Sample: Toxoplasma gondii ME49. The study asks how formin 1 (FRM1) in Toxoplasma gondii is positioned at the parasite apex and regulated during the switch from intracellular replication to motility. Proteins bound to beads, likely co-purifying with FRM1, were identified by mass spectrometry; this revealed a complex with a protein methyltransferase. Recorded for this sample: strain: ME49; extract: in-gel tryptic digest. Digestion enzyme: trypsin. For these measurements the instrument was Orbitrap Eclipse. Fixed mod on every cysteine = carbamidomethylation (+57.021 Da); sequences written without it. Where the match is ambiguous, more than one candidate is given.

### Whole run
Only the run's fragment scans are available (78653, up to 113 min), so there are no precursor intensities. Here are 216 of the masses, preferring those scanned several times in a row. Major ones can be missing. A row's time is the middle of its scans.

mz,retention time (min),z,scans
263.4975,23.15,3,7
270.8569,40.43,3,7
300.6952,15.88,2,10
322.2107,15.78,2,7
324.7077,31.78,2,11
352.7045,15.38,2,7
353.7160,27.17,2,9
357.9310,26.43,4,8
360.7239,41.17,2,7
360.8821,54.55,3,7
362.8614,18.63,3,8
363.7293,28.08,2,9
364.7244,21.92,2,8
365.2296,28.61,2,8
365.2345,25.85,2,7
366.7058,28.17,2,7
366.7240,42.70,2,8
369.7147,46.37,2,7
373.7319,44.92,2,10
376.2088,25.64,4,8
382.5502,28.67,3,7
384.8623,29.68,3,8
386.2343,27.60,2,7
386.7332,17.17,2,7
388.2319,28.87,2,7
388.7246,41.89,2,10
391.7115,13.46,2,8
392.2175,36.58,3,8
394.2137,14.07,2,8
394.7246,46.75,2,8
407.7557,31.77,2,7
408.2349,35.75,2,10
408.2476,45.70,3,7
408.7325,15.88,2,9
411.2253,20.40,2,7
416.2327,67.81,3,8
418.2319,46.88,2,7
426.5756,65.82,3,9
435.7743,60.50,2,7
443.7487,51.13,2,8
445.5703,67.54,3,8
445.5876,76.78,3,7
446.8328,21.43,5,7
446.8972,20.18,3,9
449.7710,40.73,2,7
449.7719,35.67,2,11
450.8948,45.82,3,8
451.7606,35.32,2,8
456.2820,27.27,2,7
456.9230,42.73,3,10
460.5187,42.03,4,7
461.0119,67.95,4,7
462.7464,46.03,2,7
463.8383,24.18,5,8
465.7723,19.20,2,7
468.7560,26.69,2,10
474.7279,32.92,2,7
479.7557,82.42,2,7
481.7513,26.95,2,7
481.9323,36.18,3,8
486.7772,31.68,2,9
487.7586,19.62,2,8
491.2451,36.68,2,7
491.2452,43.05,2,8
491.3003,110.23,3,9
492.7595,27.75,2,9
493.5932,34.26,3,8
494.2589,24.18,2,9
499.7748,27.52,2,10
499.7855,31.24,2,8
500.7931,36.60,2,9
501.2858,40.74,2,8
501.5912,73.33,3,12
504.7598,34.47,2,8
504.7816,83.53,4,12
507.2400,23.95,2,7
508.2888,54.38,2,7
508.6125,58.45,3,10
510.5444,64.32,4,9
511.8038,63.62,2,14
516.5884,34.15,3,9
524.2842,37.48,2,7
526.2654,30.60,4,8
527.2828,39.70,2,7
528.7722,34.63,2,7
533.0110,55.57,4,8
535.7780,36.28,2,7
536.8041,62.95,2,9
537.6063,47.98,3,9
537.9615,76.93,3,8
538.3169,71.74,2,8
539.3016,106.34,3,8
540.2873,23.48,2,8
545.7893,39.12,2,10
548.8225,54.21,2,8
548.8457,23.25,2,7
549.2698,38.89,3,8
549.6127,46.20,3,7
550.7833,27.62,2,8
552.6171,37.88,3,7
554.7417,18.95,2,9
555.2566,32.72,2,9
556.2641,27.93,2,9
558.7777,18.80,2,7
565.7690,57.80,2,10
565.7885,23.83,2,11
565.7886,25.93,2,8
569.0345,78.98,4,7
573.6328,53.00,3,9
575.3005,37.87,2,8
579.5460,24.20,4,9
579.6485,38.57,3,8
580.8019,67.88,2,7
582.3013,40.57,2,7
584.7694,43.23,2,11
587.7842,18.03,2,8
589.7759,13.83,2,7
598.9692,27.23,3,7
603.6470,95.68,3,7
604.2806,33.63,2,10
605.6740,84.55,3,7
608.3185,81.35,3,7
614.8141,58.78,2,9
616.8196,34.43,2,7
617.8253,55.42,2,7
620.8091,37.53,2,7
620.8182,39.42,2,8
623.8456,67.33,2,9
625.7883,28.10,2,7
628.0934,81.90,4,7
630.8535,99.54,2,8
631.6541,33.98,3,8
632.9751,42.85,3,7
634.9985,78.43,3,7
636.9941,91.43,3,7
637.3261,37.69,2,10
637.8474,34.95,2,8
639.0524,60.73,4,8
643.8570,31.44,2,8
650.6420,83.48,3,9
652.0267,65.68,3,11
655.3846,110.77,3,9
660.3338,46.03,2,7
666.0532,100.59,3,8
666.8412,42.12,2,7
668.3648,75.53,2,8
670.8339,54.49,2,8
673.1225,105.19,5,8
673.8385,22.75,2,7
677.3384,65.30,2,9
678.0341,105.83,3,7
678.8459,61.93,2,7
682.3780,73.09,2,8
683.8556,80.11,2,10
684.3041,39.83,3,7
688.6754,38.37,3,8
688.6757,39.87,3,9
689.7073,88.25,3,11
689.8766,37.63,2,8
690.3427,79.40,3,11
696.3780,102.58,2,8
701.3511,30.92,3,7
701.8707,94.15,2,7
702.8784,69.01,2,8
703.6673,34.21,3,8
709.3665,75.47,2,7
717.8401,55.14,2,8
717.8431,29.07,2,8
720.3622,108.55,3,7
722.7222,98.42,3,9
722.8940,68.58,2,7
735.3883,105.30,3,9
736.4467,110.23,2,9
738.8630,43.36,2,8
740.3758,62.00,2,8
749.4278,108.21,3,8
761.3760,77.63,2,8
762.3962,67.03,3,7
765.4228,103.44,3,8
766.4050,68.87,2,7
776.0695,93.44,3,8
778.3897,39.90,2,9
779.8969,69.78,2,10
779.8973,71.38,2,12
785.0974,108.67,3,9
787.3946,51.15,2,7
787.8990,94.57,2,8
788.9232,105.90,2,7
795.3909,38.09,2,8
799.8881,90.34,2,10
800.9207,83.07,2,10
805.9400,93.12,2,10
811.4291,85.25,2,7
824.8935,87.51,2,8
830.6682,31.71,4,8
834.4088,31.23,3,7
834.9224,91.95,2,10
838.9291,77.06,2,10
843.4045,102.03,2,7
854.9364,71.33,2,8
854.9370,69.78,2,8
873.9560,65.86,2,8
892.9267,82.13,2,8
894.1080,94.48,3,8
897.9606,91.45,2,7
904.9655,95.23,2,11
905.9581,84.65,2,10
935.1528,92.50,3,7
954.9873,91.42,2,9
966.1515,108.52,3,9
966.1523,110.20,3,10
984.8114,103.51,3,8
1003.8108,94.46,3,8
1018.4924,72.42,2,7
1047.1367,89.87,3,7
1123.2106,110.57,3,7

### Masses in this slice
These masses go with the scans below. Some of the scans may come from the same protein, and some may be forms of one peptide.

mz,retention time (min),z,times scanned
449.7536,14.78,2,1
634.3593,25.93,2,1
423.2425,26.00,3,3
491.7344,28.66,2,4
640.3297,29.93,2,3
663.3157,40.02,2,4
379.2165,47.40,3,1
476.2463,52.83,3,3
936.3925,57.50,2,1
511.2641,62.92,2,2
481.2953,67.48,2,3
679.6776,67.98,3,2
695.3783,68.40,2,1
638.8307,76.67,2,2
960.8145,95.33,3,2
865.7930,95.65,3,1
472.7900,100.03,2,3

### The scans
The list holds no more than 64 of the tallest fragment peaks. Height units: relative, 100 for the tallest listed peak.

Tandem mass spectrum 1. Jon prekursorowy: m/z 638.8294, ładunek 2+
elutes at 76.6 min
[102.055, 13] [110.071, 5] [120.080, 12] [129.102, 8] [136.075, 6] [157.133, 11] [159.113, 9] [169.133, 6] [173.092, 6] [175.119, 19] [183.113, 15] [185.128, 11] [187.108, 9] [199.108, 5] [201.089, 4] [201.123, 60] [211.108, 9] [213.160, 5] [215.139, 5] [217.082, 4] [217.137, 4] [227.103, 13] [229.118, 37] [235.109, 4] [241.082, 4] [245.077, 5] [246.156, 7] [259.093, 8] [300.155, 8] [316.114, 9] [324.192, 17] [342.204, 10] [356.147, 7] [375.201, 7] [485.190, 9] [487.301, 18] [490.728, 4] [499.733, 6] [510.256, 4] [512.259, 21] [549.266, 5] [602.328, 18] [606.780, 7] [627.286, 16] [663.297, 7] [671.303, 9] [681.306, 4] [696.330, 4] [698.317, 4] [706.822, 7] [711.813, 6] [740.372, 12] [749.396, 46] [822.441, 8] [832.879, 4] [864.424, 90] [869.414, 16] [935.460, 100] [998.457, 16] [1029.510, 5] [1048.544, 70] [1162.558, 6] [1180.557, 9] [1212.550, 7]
Potential peptides: {"EVLADFDQLAR": "99%"}
Fragment matches: 102.06 (a(1)+), 120.08 (F immonium), 157.13 (internal-LA-CO), 175.12 (y(1)+), 185.13 (internal-LA), 201.12 (a(2)+), 211.11 (b(2)-H2O+), 213.16 (internal-VL), 229.12 (b(2)+), 246.16 (y(2)+), 300.16 (internal-LAD), 324.19 (b(3)-H2O+), 342.20 (b(3)+), 375.20 (y(6)++), 487.30 (y(4)+), 510.26 (b(5)-H2O+), 602.33 (y(5)+), 749.40 (y(6)+), 864.42 (y(7)+), 935.46 (y(8)+), 1048.54 (y(9)+)

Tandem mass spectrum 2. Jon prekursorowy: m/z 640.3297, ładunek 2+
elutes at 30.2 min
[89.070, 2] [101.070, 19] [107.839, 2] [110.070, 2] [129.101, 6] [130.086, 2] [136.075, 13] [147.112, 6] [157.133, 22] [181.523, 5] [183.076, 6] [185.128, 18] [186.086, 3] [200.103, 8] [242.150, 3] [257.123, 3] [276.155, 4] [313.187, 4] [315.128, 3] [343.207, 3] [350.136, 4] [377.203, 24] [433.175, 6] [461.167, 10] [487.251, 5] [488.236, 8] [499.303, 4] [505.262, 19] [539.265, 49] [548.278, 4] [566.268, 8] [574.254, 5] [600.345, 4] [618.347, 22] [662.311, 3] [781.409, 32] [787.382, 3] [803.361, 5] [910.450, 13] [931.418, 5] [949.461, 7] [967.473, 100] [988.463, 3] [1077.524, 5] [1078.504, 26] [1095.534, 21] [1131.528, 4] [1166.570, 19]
Potential peptides: {"LAQGEYLQTEK": "99%"}
Fragment matches: 101.07 (Q immonium), 129.10 (y(1)-H2O+), 130.09 (y(1)-NH3+), 136.08 (Y immonium), 147.11 (y(1)+), 157.13 (a(2)+), 185.13 (b(2)+), 186.09 (internal-QG), 200.10 (internal-AQ), 242.15 (internal-LQ), 257.12 (internal-AQG), 276.16 (y(2)+), 313.19 (b(3)+), 315.13 (internal-QGE), 350.14 (internal-GEY), 377.20 (y(3)+), 487.25 (y(4)-H2O+), 488.24 (y(4)-NH3+), 505.26 (y(4)+), 539.27 (y(9)-H2O++), 618.35 (y(5)+), 662.31 (b(6)+), 781.41 (y(6)+), 910.45 (y(7)+), 949.46 (y(8)-H2O+), 967.47 (y(8)+), 1077.52 (y(9)-H2O+), 1078.50 (y(9)-NH3+), 1095.53 (y(9)+), 1166.57 (y(10)+)

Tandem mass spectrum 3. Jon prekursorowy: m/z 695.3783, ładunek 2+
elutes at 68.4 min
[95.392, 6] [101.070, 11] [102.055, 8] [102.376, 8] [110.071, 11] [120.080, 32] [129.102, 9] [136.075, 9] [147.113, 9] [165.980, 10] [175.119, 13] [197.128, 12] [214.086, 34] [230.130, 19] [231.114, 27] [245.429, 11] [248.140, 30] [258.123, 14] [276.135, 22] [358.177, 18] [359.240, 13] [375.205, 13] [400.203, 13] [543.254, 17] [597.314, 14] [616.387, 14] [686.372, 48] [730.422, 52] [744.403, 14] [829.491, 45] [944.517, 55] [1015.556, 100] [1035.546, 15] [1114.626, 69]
Potential peptides: {"QFVADVNSAVALR": "99%"}
Fragment matches: 101.07 (a(1)+), 120.08 (F immonium), 175.12 (y(1)+), 248.14 (a(2)+), 258.12 (b(2)-H2O+), 276.14 (b(2)+), 358.18 (b(3)-NH3+), 359.24 (y(3)+), 375.21 (b(3)+), 543.25 (b(5)-H2O+), 616.39 (y(6)+), 686.37 (parent-H2O++), 730.42 (y(7)+), 829.49 (y(8)+), 944.52 (y(9)+), 1015.56 (y(10)+), 1114.63 (y(11)+)

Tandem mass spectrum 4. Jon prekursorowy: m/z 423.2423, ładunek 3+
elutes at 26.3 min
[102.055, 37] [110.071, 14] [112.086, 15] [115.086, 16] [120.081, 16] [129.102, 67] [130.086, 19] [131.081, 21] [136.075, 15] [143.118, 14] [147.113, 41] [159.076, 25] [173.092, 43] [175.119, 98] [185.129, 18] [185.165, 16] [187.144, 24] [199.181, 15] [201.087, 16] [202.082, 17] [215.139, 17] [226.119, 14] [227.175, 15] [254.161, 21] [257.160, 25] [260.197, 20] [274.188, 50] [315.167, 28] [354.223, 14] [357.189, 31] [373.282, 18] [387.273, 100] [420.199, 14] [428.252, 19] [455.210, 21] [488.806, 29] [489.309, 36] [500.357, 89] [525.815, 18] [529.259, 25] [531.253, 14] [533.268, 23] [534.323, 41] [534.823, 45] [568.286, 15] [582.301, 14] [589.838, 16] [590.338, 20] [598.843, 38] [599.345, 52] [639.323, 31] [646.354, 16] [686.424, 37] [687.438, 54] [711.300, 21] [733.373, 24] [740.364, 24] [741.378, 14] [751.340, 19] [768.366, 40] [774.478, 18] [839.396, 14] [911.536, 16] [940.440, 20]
Potential peptides: {"AERPQGELLVR": "99%"}
Fragment matches: 102.06 (E immonium), 112.09 (R-NH3 immonium), 173.09 (a(2)+), 175.12 (y(1)+), 199.18 (internal-LL-CO), 201.09 (b(2)+), 226.12 (internal-PQ), 227.18 (internal-LL), 254.16 (internal-RP), 257.16 (y(2)-NH3+), 274.19 (y(2)+), 357.19 (b(3)+), 387.27 (y(3)+), 500.36 (y(4)+), 534.32 (y(9)++), 534.82 (y(9)++ isotope), 582.30 (b(5)+), 589.84 (y(10)-H2O++), 590.34 (y(10)-H2O++ isotope), 598.84 (y(10)++), 599.35 (y(10)++ isotope), 639.32 (b(6)+), 686.42 (y(6)+), 751.34 (b(7)-NH3+), 768.37 (b(7)+), 911.54 (y(8)+)

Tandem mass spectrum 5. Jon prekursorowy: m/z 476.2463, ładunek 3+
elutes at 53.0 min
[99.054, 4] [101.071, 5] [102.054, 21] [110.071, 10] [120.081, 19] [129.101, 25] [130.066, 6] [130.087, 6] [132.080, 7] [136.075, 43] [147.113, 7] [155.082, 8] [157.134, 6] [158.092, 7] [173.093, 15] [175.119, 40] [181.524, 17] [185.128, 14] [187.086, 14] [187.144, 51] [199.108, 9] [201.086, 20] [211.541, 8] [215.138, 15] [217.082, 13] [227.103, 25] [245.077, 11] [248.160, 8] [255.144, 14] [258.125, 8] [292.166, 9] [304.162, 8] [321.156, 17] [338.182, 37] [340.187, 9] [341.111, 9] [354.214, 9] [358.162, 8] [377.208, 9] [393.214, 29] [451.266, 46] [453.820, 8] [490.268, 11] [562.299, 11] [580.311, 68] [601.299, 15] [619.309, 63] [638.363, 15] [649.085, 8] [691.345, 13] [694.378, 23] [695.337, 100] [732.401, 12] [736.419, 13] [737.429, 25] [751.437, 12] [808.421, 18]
Potential peptides: {"KYTPEIDELYR": "99%"}
Fragment matches: 102.05 (E immonium), 136.08 (Y immonium), 158.09 (y(1)-NH3+), 175.12 (y(1)+), 199.11 (internal-TP), 217.08 (internal-DE-CO), 227.10 (internal-PE), 245.08 (internal-DE), 292.17 (b(2)+), 321.16 (y(2)-NH3+), 338.18 (y(2)+), 340.19 (internal-PEI), 358.16 (internal-EID), 393.21 (b(3)+), 451.27 (y(3)+), 490.27 (b(4)+), 562.30 (y(4)-H2O+), 580.31 (y(4)+), 601.30 (b(5)-H2O+), 619.31 (b(5)+), 695.34 (y(5)+), 808.42 (y(6)+)

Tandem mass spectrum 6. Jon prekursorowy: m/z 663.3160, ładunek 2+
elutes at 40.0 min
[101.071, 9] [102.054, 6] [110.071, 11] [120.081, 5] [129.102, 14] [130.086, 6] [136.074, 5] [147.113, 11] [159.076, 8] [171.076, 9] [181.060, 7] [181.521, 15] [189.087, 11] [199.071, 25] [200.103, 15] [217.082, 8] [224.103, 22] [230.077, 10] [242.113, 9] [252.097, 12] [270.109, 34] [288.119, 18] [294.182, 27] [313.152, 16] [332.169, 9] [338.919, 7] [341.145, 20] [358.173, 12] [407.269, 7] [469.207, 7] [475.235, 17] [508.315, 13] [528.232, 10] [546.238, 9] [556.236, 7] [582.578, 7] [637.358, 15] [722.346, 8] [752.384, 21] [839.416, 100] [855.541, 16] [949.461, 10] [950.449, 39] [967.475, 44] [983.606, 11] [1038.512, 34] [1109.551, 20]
Potential peptides: {"ESAAQSDETLFK": "99%"}
Fragment matches: 101.07 (Q immonium), 102.05 (a(1)+), 120.08 (F immonium), 129.10 (y(1)-H2O+), 130.09 (y(1)-NH3+), 147.11 (y(1)+), 159.08 (internal-SA), 189.09 (a(2)+), 199.07 (b(2)-H2O+), 200.10 (internal-AQ), 217.08 (b(2)+), 270.11 (b(3)-H2O+), 288.12 (b(3)+), 294.18 (y(2)+), 341.15 (b(4)-H2O+), 358.17 (internal-SAAQ), 407.27 (y(3)+), 469.21 (b(5)-H2O+), 475.24 (y(8)-H2O++), 508.32 (y(4)+), 556.24 (b(6)-H2O+), 637.36 (y(5)+), 752.38 (y(6)+), 839.42 (y(7)+), 949.46 (y(8)-H2O+), 950.45 (y(8)-NH3+), 967.48 (y(8)+), 1038.51 (y(9)+), 1109.55 (y(10)+)

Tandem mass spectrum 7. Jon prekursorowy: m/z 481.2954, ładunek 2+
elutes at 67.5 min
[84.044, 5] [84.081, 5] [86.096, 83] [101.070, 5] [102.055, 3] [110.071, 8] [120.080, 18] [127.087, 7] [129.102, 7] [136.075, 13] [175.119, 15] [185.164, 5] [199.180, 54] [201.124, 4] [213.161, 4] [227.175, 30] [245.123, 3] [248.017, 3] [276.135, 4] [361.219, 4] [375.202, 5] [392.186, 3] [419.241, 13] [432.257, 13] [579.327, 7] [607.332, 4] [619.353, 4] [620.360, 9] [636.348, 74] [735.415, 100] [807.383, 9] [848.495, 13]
Potential peptides: {"LLVGFAVSR": "99%"}
Fragment matches: 86.10 (L/I immonium), 120.08 (F immonium), 175.12 (y(1)+), 185.16 (internal-LV-CO), 199.18 (a(2)+), 213.16 (internal-LV), 227.18 (b(2)+), 245.12 (y(2)-NH3+), 276.14 (internal-GFA), 361.22 (y(3)+), 375.20 (internal-VGFA), 432.26 (y(4)+), 579.33 (y(5)+), 636.35 (y(6)+), 735.42 (y(7)+), 848.50 (y(8)+)

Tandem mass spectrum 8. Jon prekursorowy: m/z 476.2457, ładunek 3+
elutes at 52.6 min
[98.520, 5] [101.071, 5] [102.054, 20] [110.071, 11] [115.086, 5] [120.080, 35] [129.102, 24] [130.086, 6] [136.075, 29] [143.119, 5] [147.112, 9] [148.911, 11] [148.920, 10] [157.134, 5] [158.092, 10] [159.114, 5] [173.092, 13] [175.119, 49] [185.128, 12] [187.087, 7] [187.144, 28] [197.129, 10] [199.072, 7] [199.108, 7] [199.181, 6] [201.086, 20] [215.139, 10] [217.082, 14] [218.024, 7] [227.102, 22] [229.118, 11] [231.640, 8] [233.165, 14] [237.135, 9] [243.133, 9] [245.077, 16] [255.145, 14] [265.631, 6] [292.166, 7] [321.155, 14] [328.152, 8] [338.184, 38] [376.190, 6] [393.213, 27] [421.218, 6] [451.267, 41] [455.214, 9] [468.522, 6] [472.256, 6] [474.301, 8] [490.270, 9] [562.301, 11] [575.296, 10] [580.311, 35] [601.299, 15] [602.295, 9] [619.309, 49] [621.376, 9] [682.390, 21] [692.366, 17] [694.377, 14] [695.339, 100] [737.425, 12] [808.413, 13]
The same precursor as scan 5 and at about the same time. Recurring here: scan 5's b(4)+, b(5)+, y(1)+, y(2)+, y(3)+, y(4)+, y(5)+ and y(6)+.
Potential peptides: {"KYTPEIDELYR": "99%"}
Fragment matches: 102.05 (E immonium), 136.08 (Y immonium), 158.09 (y(1)-NH3+), 175.12 (y(1)+), 199.11 (internal-TP), 215.14 (internal-EI-CO), 217.08 (internal-DE-CO), 227.10 (internal-PE), 229.12 (internal-ID), 243.13 (internal-EI), 245.08 (internal-DE), 292.17 (b(2)+), 321.16 (y(2)-NH3+), 328.15 (internal-TPE), 338.18 (y(2)+), 376.19 (b(3)-NH3+), 393.21 (b(3)+), 451.27 (y(3)+), 455.21 (internal-PEID), 472.26 (b(4)-H2O+), 490.27 (b(4)+), 562.30 (y(4)-H2O+), 580.31 (y(4)+), 601.30 (b(5)-H2O+), 619.31 (b(5)+), 695.34 (y(5)+), 808.41 (y(6)+)

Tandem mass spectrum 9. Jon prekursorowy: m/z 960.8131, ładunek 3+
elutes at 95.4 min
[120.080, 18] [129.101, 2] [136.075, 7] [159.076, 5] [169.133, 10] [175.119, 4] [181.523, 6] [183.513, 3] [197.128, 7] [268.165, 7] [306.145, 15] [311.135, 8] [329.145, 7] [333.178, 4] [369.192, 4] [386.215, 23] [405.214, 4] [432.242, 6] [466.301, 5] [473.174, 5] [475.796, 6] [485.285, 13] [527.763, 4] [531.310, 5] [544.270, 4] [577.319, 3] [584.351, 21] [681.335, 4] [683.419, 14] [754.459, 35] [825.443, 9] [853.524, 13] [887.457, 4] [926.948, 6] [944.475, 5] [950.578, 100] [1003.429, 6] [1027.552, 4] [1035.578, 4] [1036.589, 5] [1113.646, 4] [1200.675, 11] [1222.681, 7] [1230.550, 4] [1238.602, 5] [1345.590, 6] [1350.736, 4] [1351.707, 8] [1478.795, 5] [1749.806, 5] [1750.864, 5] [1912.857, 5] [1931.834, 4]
Potential peptides: {"SAFVDNIFVHGYDSQSYPVAVVVPNR": "99%"}
Fragment matches: 120.08 (F immonium), 136.08 (Y immonium), 159.08 (b(2)+), 169.13 (internal-PV-CO), 175.12 (y(1)+), 197.13 (internal-PV), 268.17 (internal-PVA), 306.15 (b(3)+), 369.19 (y(3)-NH3+), 386.22 (y(3)+), 405.21 (b(4)+), 466.30 (internal-PVAVV), 475.80 (y(9)++), 485.29 (y(4)+), 584.35 (y(5)+), 683.42 (y(6)+), 754.46 (y(7)+), 853.52 (y(8)+), 944.48 (y(17)++), 950.58 (y(9)+), 1113.65 (y(10)+), 1200.68 (y(11)+), 1750.86 (y(16)+), 1912.86 (b(17)-H2O+)
Likely interfering peptide: EAQLQQWNYLLVVGEK (2+, m/z 959.51): 329.15 (b(3)+), 333.18 (y(3)+), 432.24 (y(4)+), 531.31 (y(5)+)

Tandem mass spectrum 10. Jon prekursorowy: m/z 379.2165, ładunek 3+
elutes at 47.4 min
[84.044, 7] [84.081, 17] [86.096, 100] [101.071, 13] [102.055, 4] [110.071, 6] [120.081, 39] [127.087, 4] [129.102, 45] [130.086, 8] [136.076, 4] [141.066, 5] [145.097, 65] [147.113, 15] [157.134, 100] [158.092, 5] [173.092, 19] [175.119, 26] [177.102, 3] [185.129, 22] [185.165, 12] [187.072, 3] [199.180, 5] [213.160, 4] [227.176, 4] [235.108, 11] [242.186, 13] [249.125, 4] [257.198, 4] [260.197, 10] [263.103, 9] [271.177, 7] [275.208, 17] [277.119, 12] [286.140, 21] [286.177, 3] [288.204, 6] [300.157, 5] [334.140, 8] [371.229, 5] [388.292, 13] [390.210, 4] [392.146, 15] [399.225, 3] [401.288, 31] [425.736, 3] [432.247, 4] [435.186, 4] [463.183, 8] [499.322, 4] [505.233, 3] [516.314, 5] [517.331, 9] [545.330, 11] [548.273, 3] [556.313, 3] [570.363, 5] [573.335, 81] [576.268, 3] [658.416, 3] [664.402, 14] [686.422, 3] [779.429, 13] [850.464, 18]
Potential peptides: {"TALADFELKK": "99%"}
Fragment matches: 84.04 (E-H2O immonium), 84.08 (K-NH3 immonium), 86.10 (L/I immonium), 102.06 (E immonium), 120.08 (F immonium), 129.10 (y(1)-H2O+), 130.09 (y(1)-NH3+), 145.10 (a(2)+), 147.11 (y(1)+), 173.09 (b(2)+), 257.20 (y(2)-H2O+), 275.21 (y(2)+), 286.18 (b(3)+), 300.16 (internal-LAD), 334.14 (internal-ADF), 371.23 (internal-ELK), 388.29 (y(3)+), 392.15 (internal-DFE), 425.74 (y(7)++), 463.18 (internal-ADFE), 499.32 (y(4)-H2O+), 505.23 (internal-DFEL), 517.33 (y(4)+), 664.40 (y(5)+), 779.43 (y(6)+), 850.46 (y(7)+)
Likely interfering peptide: AIGDLIR (2+, m/z 379.23): 175.12 (y(1)+), 185.13 (b(2)+), 288.20 (y(2)+), 401.29 (y(3)+), 516.31 (y(4)+), 573.34 (y(5)+), 686.42 (y(6)+)

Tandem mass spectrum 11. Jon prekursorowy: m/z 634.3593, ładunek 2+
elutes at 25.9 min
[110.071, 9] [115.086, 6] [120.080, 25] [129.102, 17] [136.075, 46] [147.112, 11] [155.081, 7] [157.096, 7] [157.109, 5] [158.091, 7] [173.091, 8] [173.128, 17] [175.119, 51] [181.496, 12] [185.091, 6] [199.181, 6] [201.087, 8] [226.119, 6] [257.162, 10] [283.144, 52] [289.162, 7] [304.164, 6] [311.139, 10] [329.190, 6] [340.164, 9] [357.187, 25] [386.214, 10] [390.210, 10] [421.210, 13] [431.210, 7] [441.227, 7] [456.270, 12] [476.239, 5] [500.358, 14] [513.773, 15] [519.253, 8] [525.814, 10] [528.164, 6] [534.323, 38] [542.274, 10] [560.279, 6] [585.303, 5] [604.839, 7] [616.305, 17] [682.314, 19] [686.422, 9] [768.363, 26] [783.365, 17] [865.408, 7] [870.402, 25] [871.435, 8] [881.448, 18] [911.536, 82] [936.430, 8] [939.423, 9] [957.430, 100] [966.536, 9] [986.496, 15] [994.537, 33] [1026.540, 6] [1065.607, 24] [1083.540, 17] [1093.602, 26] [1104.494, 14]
The same neutral mass as scan 4, in a different charge state and at about the same time. Shared peaks include that scan's b(2)+, b(3)+, b(7)+, y(1)+, y(4)+, y(6)+, y(8)+ and y(9)++.
Potential peptides: {"AERPQGELLVR": "99%"}
Fragment matches: 157.11 (y(1)-H2O+), 158.09 (y(1)-NH3+), 173.09 (a(2)+), 175.12 (y(1)+), 201.09 (b(2)+), 226.12 (internal-PQ), 257.16 (y(2)-NH3+), 283.14 (b(5)-NH3++), 329.19 (a(3)+), 340.16 (b(3)-NH3+), 357.19 (b(3)+), 441.23 (b(8)++), 456.27 (y(8)++), 500.36 (y(4)+), 525.81 (y(9)-NH3++), 534.32 (y(9)++), 686.42 (y(6)+), 768.36 (b(7)+), 881.45 (b(8)+), 911.54 (y(8)+), 966.54 (a(9)+), 994.54 (b(9)+), 1065.61 (a(10)+), 1093.60 (b(10)+)

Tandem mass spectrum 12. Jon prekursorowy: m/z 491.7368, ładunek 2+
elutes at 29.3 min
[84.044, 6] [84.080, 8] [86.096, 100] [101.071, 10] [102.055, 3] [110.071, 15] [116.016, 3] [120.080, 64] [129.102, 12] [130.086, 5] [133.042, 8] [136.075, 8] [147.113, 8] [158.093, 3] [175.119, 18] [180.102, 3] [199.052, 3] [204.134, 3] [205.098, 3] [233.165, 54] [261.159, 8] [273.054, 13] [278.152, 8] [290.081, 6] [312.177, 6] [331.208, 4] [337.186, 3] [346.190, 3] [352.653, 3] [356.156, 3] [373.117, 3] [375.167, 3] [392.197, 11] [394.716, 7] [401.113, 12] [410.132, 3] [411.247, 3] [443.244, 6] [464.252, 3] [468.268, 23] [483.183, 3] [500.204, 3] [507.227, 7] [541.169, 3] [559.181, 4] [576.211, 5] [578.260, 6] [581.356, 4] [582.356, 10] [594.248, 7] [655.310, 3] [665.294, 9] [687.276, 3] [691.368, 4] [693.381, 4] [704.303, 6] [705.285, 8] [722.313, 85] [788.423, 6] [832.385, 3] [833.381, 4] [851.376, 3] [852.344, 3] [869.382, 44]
Potential peptides: {"IFGSADNMK": "99%"}
Fragment matches: 84.08 (K-NH3 immonium), 86.10 (L/I immonium), 120.08 (F immonium), 129.10 (y(1)-H2O+), 130.09 (y(1)-NH3+), 147.11 (y(1)+), 205.10 (internal-FG), 233.17 (a(2)+), 261.16 (b(2)+), 278.15 (y(2)+), 352.65 (y(7)-H2O++), 375.17 (y(3)-NH3+), 392.20 (y(3)+), 507.23 (y(4)+), 578.26 (y(5)+), 665.29 (y(6)+), 704.30 (y(7)-H2O+), 705.29 (y(7)-NH3+), 722.31 (y(7)+), 851.38 (y(8)-H2O+), 869.38 (y(8)+)

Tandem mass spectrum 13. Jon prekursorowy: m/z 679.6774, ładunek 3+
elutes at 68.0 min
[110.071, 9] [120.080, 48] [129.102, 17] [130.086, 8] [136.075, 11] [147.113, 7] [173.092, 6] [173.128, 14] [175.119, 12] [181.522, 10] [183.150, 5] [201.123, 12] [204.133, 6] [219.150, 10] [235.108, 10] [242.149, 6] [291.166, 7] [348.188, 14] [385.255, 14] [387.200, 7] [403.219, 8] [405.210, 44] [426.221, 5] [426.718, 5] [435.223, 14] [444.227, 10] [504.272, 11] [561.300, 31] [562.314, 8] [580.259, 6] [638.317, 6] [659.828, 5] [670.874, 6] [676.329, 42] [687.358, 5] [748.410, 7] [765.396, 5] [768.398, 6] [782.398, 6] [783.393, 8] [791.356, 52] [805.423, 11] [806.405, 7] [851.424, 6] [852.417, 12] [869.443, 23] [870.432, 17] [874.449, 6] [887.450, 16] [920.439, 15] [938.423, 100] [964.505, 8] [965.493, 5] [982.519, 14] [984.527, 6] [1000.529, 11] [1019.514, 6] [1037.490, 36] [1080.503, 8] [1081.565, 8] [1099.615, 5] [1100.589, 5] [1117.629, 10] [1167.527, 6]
Potential peptides: {"QKELTAESLVFDDGVGGSGK": "99%"}
Fragment matches: 120.08 (b(2)-H2O++), 129.10 (y(1)-H2O+), 130.09 (y(1)-NH3+), 147.11 (y(1)+), 173.09 (internal-TA), 173.13 (internal-SL-CO), 201.12 (internal-SL), 204.13 (y(2)+), 291.17 (y(3)+), 348.19 (y(4)+), 387.20 (y(5)-H2O+), 405.21 (y(5)+), 435.22 (b(8)-H2O++), 444.23 (b(8)++), 504.27 (y(6)+), 561.30 (y(7)+), 676.33 (y(8)+), 782.40 (b(7)-H2O+), 783.39 (b(7)-NH3+), 791.36 (y(9)+), 869.44 (b(8)-H2O+), 870.43 (b(8)-NH3+), 887.45 (b(8)+), 938.42 (y(10)+), 982.52 (b(9)-H2O+), 1000.53 (b(9)+), 1037.49 (y(11)+), 1099.62 (b(10)+)

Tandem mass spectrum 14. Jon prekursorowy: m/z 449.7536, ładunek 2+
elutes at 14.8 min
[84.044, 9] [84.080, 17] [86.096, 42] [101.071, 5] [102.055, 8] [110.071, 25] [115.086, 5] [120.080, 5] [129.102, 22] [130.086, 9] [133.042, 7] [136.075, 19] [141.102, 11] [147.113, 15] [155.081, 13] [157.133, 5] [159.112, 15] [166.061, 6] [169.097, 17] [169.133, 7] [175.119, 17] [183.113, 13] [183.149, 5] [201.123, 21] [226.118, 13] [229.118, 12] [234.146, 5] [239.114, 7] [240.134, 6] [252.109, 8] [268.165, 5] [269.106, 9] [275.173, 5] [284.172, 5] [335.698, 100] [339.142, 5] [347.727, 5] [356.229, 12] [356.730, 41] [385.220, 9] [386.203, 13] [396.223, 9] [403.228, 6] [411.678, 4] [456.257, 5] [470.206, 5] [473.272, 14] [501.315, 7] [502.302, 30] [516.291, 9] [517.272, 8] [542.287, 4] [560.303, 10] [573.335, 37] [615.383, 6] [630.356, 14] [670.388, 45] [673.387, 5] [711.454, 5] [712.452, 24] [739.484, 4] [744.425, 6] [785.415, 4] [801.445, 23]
Potential peptides: {"LDPAVQQK": "99%"}
Fragment matches: 84.04 (Q-NH3 immonium), 84.08 (K-NH3 immonium), 86.10 (L/I immonium), 101.07 (Q immonium), 129.10 (y(1)-H2O+), 130.09 (y(1)-NH3+), 147.11 (y(1)+), 201.12 (a(2)+), 229.12 (b(2)+), 268.17 (internal-PAV), 275.17 (y(2)+), 335.70 (y(6)++), 385.22 (y(3)-H2O+), 386.20 (y(3)-NH3+), 396.22 (internal-PAVQ), 403.23 (y(3)+), 502.30 (y(4)+), 573.34 (y(5)+), 670.39 (y(6)+), 785.42 (y(7)+)

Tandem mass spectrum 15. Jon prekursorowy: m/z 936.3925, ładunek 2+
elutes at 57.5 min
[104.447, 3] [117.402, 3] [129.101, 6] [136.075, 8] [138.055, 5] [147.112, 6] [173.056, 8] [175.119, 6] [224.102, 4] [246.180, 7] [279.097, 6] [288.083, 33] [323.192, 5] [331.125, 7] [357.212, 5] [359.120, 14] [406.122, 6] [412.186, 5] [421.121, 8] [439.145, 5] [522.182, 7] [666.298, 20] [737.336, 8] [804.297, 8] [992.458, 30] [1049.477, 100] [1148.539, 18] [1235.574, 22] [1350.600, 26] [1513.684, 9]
Potential peptides: {"GDDAYDSVGGPTACMEVK": "99%"}
Fragment matches: 129.10 (y(1)-H2O+), 136.08 (Y immonium), 147.11 (y(1)+), 173.06 (b(2)+), 246.18 (y(2)+), 279.10 (internal-YD), 288.08 (b(3)+), 331.13 (a(4)+), 357.21 (y(3)-H2O+), 359.12 (b(4)+), 421.12 (internal-CME), 522.18 (b(5)+), 666.30 (y(5)+), 737.34 (y(6)+), 992.46 (y(9)+), 1049.48 (y(10)+), 1148.54 (y(11)+), 1235.57 (y(12)+), 1350.60 (y(13)+), 1513.68 (y(14)+)

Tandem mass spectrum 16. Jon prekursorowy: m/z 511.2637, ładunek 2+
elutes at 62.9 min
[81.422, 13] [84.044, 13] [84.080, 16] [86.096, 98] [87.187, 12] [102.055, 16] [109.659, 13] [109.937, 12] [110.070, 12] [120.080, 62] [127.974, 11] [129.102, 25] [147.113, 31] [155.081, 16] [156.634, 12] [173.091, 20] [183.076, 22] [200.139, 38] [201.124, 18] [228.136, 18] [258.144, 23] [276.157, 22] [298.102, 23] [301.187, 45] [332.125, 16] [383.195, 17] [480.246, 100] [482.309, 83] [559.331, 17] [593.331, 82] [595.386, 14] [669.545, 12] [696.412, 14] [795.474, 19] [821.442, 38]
Potential peptides: {"EADLLGFEK": "99%"}
Fragment matches: 84.04 (E-H2O immonium), 84.08 (K-NH3 immonium), 86.10 (L/I immonium), 102.06 (a(1)+), 120.08 (F immonium), 129.10 (y(1)-H2O+), 147.11 (y(1)+), 173.09 (a(2)+), 183.08 (b(2)-H2O+), 258.14 (y(2)-H2O+), 276.16 (y(2)+), 298.10 (b(3)-H2O+), 480.25 (y(4)+), 593.33 (y(5)+), 821.44 (y(7)+)

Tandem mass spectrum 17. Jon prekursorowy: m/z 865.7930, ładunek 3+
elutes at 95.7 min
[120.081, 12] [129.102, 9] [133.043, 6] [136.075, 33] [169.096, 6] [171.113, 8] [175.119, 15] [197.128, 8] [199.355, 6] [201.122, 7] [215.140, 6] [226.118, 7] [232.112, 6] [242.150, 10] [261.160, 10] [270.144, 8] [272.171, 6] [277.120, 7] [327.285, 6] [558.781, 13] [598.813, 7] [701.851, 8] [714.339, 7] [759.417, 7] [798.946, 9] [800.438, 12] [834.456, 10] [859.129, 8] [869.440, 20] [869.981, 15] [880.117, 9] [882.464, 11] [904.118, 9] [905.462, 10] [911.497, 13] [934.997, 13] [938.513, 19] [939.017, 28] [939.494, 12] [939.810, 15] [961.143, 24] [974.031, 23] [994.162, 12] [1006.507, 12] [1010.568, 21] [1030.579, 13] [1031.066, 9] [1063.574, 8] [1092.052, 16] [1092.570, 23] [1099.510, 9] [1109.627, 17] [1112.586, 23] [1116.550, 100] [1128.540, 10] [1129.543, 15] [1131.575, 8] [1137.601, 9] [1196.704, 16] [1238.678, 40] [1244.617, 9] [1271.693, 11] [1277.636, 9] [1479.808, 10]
Potential peptides: {"KPWLLTGDVVEIQPNGSMNIIDR": "90%"}
Fragment matches: 175.12 (y(1)+), 558.78 (y(10)++), 905.46 (y(8)+), 911.50 (b(8)+), 1010.57 (b(9)+), 1092.57 (y(20)++), 1099.51 (y(10)-NH3+), 1109.63 (b(10)+), 1116.55 (y(10)+), 1238.68 (b(11)+), 1244.62 (y(11)+), 1479.81 (b(13)+)

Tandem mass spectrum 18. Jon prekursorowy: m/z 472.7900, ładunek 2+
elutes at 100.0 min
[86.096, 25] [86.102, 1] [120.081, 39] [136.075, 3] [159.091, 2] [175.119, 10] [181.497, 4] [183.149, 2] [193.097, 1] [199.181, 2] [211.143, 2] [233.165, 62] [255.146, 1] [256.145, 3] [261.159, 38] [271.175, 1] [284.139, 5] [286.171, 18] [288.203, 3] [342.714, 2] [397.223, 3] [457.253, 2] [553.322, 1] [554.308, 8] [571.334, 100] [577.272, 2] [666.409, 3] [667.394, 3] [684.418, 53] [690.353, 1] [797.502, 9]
Potential peptides: {"FLLPWLR": "99%"}
Fragment matches: 86.10 (L/I immonium), 120.08 (F immonium), 159.09 (W immonium), 175.12 (y(1)+), 183.15 (internal-LP-CO), 211.14 (internal-LP), 233.17 (a(2)+), 256.15 (internal-PW-CO), 261.16 (b(2)+), 271.18 (y(2)-NH3+), 284.14 (internal-PW), 286.17 (y(4)++), 288.20 (y(2)+), 342.71 (y(5)++), 397.22 (internal-LPW), 457.25 (y(3)-NH3+), 553.32 (y(4)-H2O+), 554.31 (y(4)-NH3+), 571.33 (y(4)+), 667.39 (y(5)-NH3+), 684.42 (y(5)+), 797.50 (y(6)+)

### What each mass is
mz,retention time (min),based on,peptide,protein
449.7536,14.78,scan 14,LDPAVQQK,AMP-binding enzyme domain-containing protein (A0A125YU48)
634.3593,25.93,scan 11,AERPQGELLVR,AMP-binding enzyme domain-containing protein (A0A125YU48)
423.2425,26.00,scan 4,AERPQGELLVR,AMP-binding enzyme domain-containing protein (A0A125YU48)
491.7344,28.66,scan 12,IFGSADNMK,AMP-binding enzyme domain-containing protein (A0A125YU48)
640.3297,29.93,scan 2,LAQGEYLQTEK,AMP-binding enzyme domain-containing protein (A0A125YU48)
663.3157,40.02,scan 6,ESAAQSDETLFK,AMP-binding enzyme domain-containing protein (A0A125YU48)
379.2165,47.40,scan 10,TALADFELKK,AMP-binding enzyme domain-containing protein (A0A125YU48)
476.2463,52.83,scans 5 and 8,KYTPEIDELYR,AMP-binding enzyme domain-containing protein (A0A125YU48)
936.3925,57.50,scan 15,GDDAYDSVGGPTACMEVK,AMP-binding enzyme domain-containing protein (A0A125YU48)
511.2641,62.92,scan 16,EADLLGFEK,AMP-binding enzyme domain-containing protein (A0A125YU48)
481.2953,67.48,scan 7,LLVGFAVSR,AMP-binding enzyme domain-containing protein (A0A125YU48)
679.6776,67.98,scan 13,QKELTAESLVFDDGVGGSGK,AMP-binding enzyme domain-containing protein (A0A125YU48)
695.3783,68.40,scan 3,QFVADVNSAVALR,AMP-binding enzyme domain-containing protein (A0A125YU48)
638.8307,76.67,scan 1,EVLADFDQLAR,AMP-binding enzyme domain-containing protein (A0A125YU48)
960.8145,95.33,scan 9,SAFVDNIFVHGYDSQSYPVAVVVPNR,AMP-binding enzyme domain-containing protein (A0A125YU48)
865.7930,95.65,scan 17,KPWLLTGDVVEIQPNGSMNIIDR,AMP-binding enzyme domain-containing protein (A0A125YU48)
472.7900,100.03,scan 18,FLLPWLR,AMP-binding enzyme domain-containing protein (A0A125YU48)

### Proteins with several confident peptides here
- Scans 1, 2, 3, 4, 5, 6, 7, 8, 9, 10, 11, 12, 13, 14, 15, 16, 17 and 18: 16 peptides of AMP-binding enzyme domain-containing protein (TGME49_310150, A0A125YU48). These scans cover residues 495-503, 532-540, 549-556, 585-602, 614-624, 635-677, 684-694, 702-727, 747-788, 820-830, 836-848 and 856-862 of its 866 residues.